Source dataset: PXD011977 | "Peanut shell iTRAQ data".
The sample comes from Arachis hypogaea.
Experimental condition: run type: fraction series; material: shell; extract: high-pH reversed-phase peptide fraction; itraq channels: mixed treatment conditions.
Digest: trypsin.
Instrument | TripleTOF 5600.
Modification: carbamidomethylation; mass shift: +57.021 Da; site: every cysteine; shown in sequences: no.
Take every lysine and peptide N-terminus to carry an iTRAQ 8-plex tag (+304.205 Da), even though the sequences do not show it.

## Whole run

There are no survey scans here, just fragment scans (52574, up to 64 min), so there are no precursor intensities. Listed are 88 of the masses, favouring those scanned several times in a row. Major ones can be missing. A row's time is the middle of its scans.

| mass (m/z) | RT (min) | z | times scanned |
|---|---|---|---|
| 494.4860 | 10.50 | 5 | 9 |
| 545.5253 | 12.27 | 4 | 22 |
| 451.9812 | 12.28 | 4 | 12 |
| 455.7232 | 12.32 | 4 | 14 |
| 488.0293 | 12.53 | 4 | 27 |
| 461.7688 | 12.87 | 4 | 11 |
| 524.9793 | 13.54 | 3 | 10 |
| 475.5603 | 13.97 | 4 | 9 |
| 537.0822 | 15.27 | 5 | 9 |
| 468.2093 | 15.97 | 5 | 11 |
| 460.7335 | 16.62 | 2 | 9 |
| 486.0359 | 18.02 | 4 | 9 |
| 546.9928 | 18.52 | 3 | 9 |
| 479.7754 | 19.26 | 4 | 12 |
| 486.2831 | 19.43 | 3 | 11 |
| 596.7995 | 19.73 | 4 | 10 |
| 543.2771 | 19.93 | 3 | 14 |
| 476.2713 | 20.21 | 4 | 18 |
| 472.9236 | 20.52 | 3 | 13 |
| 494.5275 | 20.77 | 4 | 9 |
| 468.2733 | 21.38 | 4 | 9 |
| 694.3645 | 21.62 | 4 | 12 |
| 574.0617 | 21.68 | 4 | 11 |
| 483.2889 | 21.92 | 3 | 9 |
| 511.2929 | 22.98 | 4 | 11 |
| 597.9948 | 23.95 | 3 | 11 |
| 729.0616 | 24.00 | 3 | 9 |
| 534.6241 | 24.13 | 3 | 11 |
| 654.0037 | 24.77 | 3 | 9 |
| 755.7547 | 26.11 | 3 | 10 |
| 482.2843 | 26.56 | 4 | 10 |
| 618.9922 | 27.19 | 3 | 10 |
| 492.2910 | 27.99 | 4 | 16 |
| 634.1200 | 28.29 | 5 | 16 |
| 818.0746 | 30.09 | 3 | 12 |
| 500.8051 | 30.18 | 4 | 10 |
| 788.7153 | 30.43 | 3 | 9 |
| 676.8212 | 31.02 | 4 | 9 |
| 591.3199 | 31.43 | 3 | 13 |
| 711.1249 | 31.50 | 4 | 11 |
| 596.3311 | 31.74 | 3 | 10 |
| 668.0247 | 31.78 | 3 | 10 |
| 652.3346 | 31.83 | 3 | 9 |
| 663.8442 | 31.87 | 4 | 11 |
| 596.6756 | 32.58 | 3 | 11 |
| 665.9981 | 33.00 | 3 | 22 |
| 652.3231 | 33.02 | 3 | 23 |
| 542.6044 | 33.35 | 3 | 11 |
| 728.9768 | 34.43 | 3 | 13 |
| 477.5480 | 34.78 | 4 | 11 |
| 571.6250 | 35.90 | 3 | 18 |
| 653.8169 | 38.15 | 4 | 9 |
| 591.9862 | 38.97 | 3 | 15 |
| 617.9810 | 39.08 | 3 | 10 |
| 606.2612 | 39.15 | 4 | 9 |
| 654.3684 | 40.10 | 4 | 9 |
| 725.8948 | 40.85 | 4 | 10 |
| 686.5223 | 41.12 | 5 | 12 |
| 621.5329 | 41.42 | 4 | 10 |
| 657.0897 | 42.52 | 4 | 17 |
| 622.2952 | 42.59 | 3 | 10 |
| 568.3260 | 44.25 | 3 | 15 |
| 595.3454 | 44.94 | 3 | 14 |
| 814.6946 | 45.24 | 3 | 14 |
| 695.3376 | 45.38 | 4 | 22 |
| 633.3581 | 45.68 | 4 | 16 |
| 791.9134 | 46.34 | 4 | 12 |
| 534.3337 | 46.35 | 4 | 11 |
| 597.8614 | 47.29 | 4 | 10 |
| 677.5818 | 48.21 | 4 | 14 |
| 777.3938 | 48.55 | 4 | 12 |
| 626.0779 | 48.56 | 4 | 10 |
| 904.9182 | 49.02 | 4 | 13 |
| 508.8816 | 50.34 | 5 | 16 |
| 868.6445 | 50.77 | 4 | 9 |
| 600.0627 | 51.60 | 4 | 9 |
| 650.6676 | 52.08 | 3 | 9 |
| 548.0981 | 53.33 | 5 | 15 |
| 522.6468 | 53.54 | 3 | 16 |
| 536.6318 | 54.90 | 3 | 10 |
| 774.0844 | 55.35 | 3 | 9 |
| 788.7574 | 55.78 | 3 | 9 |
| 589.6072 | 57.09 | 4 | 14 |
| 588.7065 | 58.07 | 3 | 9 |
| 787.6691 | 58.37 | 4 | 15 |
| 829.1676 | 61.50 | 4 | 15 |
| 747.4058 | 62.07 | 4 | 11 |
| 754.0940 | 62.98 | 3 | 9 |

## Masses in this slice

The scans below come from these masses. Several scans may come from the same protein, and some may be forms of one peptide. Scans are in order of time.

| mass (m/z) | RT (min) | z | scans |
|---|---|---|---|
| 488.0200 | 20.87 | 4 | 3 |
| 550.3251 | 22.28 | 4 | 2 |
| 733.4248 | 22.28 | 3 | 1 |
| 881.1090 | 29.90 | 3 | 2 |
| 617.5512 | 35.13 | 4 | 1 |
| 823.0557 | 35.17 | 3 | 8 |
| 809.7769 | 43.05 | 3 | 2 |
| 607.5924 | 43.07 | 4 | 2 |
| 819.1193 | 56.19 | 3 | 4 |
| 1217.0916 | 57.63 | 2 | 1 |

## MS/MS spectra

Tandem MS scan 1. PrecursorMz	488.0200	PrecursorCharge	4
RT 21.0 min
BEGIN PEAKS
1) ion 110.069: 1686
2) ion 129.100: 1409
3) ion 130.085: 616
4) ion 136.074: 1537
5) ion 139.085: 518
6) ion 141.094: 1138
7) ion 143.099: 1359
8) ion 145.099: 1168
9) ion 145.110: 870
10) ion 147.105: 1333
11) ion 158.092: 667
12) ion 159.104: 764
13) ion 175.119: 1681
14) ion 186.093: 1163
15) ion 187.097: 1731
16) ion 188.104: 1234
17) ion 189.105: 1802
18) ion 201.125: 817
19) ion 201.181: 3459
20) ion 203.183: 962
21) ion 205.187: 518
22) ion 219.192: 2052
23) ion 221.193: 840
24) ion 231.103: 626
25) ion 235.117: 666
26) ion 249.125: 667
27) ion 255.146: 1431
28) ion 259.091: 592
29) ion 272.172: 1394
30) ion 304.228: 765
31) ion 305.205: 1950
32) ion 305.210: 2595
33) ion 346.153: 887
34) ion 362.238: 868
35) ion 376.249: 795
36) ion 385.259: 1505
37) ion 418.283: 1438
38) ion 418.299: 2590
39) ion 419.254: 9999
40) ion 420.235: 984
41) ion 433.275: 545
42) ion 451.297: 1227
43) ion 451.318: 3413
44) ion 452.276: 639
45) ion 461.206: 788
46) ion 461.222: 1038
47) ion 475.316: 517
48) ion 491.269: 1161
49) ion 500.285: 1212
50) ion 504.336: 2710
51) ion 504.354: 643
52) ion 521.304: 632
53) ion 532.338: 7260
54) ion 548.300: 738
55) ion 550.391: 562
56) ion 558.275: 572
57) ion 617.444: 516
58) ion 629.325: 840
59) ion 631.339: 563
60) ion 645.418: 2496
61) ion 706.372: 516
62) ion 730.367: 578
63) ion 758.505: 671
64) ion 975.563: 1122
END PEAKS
Putative peptide: IPPHEPPFTEDLPR, probability 0.99
Annotation:
175.119,y1+
272.172,y2+
385.259,y3+
500.285,y4+
629.325,y5+
730.367,y6+
418.299,b1+
975.563,b6+
158.092,y1-NH3+
255.146,y2-NH3+
110.069,imm H

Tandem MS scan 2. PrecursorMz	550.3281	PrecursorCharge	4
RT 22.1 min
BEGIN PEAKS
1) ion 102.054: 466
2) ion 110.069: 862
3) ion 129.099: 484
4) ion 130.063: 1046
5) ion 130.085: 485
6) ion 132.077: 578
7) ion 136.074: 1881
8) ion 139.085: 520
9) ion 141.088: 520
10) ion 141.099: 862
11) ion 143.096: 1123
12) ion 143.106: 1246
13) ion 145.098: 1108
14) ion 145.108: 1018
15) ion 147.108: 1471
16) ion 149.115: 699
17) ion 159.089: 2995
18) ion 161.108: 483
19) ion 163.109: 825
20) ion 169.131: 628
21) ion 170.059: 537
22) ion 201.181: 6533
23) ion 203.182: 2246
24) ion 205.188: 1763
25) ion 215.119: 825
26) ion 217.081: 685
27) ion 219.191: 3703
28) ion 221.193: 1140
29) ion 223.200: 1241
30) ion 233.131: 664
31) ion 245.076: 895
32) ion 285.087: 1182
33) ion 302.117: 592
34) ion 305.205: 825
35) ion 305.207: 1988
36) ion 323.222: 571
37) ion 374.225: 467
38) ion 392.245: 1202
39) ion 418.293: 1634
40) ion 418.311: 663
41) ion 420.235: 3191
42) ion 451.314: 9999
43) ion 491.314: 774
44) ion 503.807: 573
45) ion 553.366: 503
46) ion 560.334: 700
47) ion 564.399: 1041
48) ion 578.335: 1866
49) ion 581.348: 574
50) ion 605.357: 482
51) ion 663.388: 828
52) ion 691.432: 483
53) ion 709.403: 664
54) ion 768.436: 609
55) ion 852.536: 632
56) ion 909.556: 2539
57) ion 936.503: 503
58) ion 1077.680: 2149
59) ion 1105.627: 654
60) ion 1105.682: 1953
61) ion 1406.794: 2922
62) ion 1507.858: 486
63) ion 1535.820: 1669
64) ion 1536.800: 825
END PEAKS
Putative peptide: DKGPVWDEIVK, probability 0.99
Annotation:
451.314,y1+
420.235,b1+
852.536,b2+
909.556,b3+
503.807,b4++
1105.682,b5+
1406.794,b7+
1535.820,b8+
392.245,a1+
1077.680,a5+
102.054,imm E
159.089,imm W

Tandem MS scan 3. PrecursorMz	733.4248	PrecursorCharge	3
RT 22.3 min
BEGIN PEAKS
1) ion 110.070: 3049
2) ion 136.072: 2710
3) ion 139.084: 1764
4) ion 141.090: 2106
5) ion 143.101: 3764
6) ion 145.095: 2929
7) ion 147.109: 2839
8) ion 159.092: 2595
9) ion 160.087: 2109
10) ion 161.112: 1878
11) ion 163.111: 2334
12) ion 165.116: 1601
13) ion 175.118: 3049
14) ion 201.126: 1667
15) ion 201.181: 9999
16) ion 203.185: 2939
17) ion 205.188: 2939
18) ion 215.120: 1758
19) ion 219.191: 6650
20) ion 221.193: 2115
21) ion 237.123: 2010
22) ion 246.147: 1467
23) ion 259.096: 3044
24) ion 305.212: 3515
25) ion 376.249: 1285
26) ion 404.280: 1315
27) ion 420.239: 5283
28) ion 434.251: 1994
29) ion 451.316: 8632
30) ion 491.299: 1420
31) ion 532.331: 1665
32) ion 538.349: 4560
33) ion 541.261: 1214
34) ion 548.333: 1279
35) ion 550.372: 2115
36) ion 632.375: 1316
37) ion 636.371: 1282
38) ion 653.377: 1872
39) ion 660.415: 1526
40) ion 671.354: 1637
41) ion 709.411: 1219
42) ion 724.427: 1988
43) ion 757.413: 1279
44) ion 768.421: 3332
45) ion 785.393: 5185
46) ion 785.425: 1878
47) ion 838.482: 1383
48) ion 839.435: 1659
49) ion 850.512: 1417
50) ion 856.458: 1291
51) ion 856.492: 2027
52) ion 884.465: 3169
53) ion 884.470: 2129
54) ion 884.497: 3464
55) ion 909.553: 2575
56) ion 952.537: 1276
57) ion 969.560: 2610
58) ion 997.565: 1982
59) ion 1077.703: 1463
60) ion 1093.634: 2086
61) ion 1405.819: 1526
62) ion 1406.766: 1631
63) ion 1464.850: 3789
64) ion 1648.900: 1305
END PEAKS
Same neutral mass as scan 2, in a different charge state and at about the same time. The peaks in common include scan 2's b1+, b3+, b7+ and y1+.
Putative peptide: DKGPVWDEIVK, probability 0.98
Annotation:
451.316,y1+
1093.634,y6+
420.239,b1+
909.553,b3+
1406.766,b7+
768.421,b8++
1648.900,b9+
636.371,y8-H2O++
159.092,imm W
305.212,tag ion

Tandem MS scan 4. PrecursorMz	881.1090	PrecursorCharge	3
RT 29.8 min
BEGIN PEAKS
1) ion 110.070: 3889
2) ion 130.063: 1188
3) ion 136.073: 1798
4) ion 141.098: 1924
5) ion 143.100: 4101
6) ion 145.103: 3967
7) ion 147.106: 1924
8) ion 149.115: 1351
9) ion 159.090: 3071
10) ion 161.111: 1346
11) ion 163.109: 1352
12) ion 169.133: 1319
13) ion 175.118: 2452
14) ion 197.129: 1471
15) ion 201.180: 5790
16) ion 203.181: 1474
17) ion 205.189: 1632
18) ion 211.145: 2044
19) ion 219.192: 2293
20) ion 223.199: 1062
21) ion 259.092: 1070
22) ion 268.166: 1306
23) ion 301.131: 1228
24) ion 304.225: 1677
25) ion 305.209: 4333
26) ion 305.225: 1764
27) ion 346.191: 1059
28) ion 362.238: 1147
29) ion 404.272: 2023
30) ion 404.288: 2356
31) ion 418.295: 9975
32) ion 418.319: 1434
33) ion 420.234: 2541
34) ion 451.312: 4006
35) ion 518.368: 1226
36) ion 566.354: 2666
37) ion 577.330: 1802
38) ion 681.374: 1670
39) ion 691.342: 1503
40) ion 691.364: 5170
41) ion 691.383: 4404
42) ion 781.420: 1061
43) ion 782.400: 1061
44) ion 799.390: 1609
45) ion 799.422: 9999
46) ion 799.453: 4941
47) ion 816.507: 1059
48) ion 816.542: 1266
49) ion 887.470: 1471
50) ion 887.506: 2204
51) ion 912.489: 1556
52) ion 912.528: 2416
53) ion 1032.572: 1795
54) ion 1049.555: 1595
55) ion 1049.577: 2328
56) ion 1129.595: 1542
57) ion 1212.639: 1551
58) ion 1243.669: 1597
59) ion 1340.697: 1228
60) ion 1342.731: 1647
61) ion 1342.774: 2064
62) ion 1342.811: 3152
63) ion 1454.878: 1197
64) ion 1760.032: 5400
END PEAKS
Putative peptide: GSQNPVLENWYHLPVAYHGR, probability 0.99
Annotation:
175.118,y1+
799.422,y7+
912.489,y8+
1049.555,y9+
1212.639,y10+
362.238,b1+
577.330,b3+
691.364,b4+
887.506,b6+
1129.595,b8+
1243.669,b9+
782.400,y7-NH3+
691.342,y11-NH3++
268.166,int PVA
110.070,imm H
159.090,imm W

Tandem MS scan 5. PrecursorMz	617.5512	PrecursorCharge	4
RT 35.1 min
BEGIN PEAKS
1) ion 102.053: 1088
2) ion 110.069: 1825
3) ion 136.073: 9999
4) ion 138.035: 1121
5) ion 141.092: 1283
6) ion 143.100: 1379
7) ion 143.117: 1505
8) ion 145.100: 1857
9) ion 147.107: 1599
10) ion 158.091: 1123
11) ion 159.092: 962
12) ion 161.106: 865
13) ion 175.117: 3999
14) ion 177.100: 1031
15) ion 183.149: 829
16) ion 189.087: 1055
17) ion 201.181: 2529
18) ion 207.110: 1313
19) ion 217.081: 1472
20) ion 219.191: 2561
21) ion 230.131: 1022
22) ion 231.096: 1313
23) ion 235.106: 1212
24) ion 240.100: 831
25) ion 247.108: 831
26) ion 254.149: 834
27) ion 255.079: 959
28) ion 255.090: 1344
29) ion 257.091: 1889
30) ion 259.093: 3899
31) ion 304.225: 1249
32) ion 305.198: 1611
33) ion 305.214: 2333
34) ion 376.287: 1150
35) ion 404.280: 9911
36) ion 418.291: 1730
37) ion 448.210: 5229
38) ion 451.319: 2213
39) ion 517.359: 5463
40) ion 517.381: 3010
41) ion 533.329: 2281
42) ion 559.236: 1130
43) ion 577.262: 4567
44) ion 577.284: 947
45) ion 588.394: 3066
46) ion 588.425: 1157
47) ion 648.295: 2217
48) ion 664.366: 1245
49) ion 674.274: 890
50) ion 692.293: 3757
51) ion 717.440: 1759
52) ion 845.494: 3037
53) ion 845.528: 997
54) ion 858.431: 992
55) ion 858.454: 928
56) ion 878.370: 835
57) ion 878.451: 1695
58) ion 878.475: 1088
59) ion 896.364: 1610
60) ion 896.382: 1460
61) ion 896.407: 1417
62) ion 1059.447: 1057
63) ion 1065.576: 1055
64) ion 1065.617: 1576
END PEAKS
Putative peptide: VLAEQYGITEYGFDEGSER, probability 0.99
Annotation:
175.117,y1+
448.210,y4+
577.262,y5+
692.293,y6+
896.382,y8+
1059.447,y9+
404.280,b1+
517.359,b2+
588.394,b3+
717.440,b4+
845.494,b5+
1065.576,b7+
158.091,y1-NH3+
559.236,y5-H2O+
674.274,y6-H2O+
878.370,y8-H2O+
376.287,a1+
189.087,int SE-CO
217.081,int SE
231.096,int TE
102.053,imm E
136.073,imm Y

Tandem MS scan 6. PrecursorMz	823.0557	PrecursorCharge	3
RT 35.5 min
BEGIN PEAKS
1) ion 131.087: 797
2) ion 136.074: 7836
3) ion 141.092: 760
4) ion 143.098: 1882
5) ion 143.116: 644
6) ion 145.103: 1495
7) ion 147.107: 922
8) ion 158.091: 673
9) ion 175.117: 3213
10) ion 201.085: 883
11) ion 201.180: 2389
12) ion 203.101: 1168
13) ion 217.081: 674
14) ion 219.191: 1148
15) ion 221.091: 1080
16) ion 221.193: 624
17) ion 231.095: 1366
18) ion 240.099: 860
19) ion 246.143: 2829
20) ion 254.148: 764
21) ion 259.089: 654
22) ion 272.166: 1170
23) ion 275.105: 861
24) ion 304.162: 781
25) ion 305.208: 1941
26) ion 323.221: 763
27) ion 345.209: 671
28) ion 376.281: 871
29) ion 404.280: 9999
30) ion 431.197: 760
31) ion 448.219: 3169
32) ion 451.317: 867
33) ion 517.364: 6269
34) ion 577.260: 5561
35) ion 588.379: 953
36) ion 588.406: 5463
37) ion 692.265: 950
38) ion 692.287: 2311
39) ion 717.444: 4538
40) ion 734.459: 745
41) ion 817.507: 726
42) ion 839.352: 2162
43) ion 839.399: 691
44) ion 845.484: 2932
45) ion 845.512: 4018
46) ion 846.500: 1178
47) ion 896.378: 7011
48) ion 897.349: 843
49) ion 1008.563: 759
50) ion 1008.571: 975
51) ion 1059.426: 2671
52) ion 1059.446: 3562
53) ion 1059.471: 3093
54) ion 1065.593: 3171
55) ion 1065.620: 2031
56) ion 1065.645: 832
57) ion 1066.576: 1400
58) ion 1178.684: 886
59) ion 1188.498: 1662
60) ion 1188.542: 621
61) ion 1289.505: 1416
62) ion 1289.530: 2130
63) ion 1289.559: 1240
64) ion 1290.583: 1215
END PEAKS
The same neutral mass as scan 5, at another charge and at about the same time. Recurring here: scan 5's b5+, b7+, y1+, y4+, y5+, y6+, y8+ and y9+.
Putative peptide: VLAEQYGITEYGFDEGSER, probability 0.99
Annotation:
175.117,y1+
304.162,y2+
448.219,y4+
577.260,y5+
692.287,y6+
839.352,y7+
896.378,y8+
1059.446,y9+
1188.498,y10+
1289.530,y11+
404.280,b1+
517.364,b2+
588.406,b3+
717.444,b4+
845.512,b5+
1008.563,b6+
1065.593,b7+
1178.684,b8+
158.091,y1-NH3+
376.281,a1+
817.507,a5+
217.081,int SE
221.091,int YG
136.074,imm Y

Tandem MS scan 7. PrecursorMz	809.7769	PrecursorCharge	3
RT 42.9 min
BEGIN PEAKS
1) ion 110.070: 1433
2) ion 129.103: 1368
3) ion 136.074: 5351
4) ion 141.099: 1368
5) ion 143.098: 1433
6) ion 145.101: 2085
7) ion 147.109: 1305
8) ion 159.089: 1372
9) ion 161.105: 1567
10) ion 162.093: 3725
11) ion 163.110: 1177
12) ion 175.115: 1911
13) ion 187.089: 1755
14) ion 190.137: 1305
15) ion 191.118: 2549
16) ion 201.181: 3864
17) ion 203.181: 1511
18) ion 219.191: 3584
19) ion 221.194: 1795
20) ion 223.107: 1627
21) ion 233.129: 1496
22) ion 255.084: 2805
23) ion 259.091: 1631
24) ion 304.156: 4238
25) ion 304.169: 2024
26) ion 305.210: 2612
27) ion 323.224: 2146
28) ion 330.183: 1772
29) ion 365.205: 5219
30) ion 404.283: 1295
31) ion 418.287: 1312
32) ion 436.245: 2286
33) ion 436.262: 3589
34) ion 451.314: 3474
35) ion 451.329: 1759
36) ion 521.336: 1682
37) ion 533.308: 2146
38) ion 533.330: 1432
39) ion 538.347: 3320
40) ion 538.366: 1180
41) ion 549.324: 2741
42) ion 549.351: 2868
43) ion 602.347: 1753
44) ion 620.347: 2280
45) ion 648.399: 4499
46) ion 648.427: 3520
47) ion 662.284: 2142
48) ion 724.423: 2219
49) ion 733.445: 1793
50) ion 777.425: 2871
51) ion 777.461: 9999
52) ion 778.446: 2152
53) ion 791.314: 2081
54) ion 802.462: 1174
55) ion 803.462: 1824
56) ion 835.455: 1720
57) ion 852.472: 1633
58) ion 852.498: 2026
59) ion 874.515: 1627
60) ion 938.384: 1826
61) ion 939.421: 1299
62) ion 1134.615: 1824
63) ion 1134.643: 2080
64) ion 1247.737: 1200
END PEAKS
Putative peptide: MLVEPPYINTIQWSK, probability 0.99
Annotation:
451.314,y1+
538.347,y2+
724.423,y3+
852.498,y4+
777.425,y10++
436.245,b1+
549.324,b2+
648.399,b3+
777.461,b4+
874.515,b5+
1134.615,b7+
835.455,y4-NH3+
521.336,a2+
136.074,imm Y
159.089,imm W
305.210,tag ion

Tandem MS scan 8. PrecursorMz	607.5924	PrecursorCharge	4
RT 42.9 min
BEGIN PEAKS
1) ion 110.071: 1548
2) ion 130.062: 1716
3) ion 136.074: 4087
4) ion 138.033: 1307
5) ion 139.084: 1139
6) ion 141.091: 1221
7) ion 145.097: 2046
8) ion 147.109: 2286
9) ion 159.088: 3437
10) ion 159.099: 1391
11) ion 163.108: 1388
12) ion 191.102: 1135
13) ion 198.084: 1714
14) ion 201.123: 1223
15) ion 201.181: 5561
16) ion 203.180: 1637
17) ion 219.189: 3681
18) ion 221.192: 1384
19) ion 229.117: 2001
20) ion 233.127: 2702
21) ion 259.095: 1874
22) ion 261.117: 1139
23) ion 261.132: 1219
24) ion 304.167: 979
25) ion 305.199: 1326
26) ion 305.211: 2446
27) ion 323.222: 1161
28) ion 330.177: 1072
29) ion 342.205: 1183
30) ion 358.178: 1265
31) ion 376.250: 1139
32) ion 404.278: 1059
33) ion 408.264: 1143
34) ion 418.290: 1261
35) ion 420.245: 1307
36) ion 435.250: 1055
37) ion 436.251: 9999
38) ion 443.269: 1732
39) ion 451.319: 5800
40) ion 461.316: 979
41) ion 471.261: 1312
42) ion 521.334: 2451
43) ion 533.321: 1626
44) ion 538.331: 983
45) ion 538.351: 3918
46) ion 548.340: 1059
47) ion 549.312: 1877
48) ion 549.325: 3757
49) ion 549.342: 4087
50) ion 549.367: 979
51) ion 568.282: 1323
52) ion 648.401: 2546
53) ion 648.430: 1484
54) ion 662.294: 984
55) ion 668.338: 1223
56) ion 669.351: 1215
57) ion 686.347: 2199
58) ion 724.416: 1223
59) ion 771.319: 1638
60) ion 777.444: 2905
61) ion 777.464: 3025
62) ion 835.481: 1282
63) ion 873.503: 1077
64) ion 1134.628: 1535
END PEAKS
The same neutral mass as scan 7, at another charge and at about the same time. Shared peaks include that scan's b1+, b3+, b4+, b7+, y1+, y2+ and y3+.
Putative peptide: MLVEPPYINTIQWSK, probability 0.99
Annotation:
451.319,y1+
538.351,y2+
724.416,y3+
436.251,b1+
549.342,b2+
648.401,b3+
777.444,b4+
1134.628,b7+
408.264,a1+
521.334,a2+
358.178,int PPY
471.261,int PPYI
686.347,int PPYINT
136.074,imm Y
305.211,tag ion

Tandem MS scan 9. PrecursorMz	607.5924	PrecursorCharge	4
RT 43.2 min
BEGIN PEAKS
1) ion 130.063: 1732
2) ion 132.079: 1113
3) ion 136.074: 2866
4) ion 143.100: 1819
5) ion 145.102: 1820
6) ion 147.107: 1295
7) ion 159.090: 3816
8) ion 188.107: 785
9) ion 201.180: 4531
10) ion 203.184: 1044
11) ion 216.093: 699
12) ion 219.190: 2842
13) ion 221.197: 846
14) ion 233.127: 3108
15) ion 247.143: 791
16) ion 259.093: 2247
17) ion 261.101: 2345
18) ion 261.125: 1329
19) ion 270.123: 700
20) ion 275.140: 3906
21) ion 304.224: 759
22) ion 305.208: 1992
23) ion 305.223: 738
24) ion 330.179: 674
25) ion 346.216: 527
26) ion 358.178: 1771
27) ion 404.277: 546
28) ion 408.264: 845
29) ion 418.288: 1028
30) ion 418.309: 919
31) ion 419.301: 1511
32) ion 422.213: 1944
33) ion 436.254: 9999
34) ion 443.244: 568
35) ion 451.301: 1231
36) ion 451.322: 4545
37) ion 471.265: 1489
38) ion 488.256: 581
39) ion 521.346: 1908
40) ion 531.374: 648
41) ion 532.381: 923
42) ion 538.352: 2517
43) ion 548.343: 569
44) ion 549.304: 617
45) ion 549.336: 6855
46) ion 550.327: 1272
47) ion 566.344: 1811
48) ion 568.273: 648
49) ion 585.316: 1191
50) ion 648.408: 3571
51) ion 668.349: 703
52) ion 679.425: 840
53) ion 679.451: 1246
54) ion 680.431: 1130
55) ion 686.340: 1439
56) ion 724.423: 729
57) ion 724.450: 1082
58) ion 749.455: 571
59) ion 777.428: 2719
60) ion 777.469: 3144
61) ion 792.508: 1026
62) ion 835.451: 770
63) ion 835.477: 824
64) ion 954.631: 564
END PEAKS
The same precursor as scan 8 and at about the same time. Shared peaks include scan 8's b1+, b2+, b3+, y1+, y2+ and y3+.
Putative peptide: MLVEPPYINTIQWSK, probability 0.99
Annotation:
451.322,y1+
538.352,y2+
724.423,y3+
777.428,y10++
436.254,b1+
549.336,b2+
648.408,b3+
835.451,y4-NH3+
408.264,a1+
521.346,a2+
358.178,int PPY
471.265,int PPYI
136.074,imm Y
159.090,imm W

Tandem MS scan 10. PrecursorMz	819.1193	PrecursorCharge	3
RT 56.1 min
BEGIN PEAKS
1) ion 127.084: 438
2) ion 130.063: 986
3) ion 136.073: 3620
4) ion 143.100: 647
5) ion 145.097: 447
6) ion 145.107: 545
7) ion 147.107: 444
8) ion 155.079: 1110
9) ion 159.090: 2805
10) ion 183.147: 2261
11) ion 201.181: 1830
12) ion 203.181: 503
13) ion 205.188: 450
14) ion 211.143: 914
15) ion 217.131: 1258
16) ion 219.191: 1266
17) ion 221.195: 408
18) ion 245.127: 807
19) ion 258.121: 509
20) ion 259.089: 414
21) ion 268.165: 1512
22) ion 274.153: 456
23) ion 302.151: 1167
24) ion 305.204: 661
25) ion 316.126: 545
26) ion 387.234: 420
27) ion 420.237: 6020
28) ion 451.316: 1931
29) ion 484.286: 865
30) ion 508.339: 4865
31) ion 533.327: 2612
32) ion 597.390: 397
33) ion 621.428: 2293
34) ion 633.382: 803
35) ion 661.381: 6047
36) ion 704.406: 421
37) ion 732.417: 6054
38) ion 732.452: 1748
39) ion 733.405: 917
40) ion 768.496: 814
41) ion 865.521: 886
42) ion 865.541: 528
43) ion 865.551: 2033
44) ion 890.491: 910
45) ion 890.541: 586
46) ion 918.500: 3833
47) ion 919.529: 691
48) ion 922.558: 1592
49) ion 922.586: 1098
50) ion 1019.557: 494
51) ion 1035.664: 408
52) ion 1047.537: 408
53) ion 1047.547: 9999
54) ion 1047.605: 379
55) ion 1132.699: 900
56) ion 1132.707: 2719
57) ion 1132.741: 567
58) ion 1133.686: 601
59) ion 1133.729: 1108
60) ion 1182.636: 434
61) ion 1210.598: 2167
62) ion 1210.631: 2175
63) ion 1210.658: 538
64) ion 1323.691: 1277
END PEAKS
Putative peptide: DIQAWEYIPLGPFLGK, probability 0.99
Annotation:
451.316,y1+
508.339,y2+
621.428,y3+
768.496,y4+
865.541,y5+
922.558,y6+
1035.664,y7+
1132.707,y8+
420.237,b1+
533.327,b2+
661.381,b3+
732.417,b4+
918.500,b5+
1047.537,b6+
1210.598,b7+
1323.691,b8+
633.382,a3+
183.147,int IP-CO
211.143,int IP
217.131,int PF-CO
245.127,int PF
258.121,int AW
268.165,int PLG
302.151,int GPF
316.126,int WE
136.073,imm Y
159.090,imm W

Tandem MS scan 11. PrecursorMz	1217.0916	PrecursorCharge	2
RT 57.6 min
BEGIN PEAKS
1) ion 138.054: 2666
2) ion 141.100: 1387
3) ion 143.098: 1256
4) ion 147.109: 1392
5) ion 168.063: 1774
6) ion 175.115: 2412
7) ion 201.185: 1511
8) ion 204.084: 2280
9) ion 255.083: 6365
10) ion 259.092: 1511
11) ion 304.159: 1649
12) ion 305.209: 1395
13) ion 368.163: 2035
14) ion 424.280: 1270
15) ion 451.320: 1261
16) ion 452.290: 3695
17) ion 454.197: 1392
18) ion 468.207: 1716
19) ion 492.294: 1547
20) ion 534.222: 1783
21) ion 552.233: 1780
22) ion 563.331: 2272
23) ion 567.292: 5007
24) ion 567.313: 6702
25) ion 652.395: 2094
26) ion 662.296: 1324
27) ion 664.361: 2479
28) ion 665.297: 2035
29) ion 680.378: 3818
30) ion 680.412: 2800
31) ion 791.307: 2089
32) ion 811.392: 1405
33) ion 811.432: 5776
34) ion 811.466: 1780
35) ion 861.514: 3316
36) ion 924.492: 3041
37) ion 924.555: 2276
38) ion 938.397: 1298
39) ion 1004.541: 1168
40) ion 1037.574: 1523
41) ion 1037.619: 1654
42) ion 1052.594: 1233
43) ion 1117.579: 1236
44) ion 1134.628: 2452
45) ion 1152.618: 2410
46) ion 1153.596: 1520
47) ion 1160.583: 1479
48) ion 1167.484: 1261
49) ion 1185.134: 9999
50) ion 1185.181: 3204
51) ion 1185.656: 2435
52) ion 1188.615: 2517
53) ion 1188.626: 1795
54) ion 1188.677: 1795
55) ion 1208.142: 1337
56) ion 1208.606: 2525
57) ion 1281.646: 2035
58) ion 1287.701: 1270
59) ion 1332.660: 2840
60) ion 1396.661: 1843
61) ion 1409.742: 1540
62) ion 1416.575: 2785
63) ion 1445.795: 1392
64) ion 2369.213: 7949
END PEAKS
Putative peptide: FDLMLLDM(+15.99)GSEGQLAGLFR, probability 0.90
Annotation:
492.294,y4+
563.331,y5+
861.514,y8+
1281.646,y12+
1396.661,y13+
452.290,b1+
567.313,b2+
811.432,b4+
1037.619,b6+
1152.618,b7+
1117.579,y11-NH3+
1332.660,y13-CH4SO+
1134.628,b7-H2O+
424.280,a1+
652.395,a3+
1185.134,precursor-CH4SO++
1208.142,precursor-H2O++
1208.606,precursor-NH3++

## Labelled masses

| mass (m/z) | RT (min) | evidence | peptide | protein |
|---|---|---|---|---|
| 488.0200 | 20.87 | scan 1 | IPPHEPPFTEDLPR | PRISE-like Rossmann-fold domain-containing protein (A0A445D0U4) |
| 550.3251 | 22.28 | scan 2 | DKGPVWDEIVK | PRISE-like Rossmann-fold domain-containing protein (A0A445D0U4) |
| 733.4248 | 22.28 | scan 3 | DKGPVWDEIVK | PRISE-like Rossmann-fold domain-containing protein (A0A445D0U4) |
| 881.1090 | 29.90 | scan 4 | GSQNPVLENWYHLPVAYHGR | a variant or close relative of fumarylacetoacetase (A0A444ZCX7) |
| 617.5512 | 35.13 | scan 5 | VLAEQYGITEYGFDEGSER | PRISE-like Rossmann-fold domain-containing protein (A0A445D0U4) |
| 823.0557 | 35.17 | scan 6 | VLAEQYGITEYGFDEGSER | PRISE-like Rossmann-fold domain-containing protein (A0A445D0U4) |
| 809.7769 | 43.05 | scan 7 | MLVEPPYINTIQWSK | Probable 6-phosphogluconolactonase (A0A445BSF3) |
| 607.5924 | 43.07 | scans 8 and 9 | MLVEPPYINTIQWSK | Probable 6-phosphogluconolactonase (A0A445BSF3) |
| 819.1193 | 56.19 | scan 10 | DIQAWEYIPLGPFLGK | fumarylacetoacetase (A0A444ZCX7) |
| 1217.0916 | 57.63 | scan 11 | FDLMLLDM(+15.99)GSEGQLAGLFR | Probable 6-phosphogluconolactonase (A0A445BSF3) |

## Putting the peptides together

- Scans 1, 2, 3, 5 and 6: 3 peptides of PRISE-like Rossmann-fold domain-containing protein (Ahy_A05g022481, A0A445D0U4). These scans cover residues 192-205, 323-341 and 350-360 of its 458 residues.
- Scans 4 and 10: 2 peptides of fumarylacetoacetase (Ahy_B04g069550, A0A444ZCX7) or of its close relatives.
- Scans 7, 8, 9 and 11: 2 peptides of Probable 6-phosphogluconolactonase (Ahy_A08g037935, A0A445BSF3). These scans cover residues 121-135 and 212-230 of its 323 residues.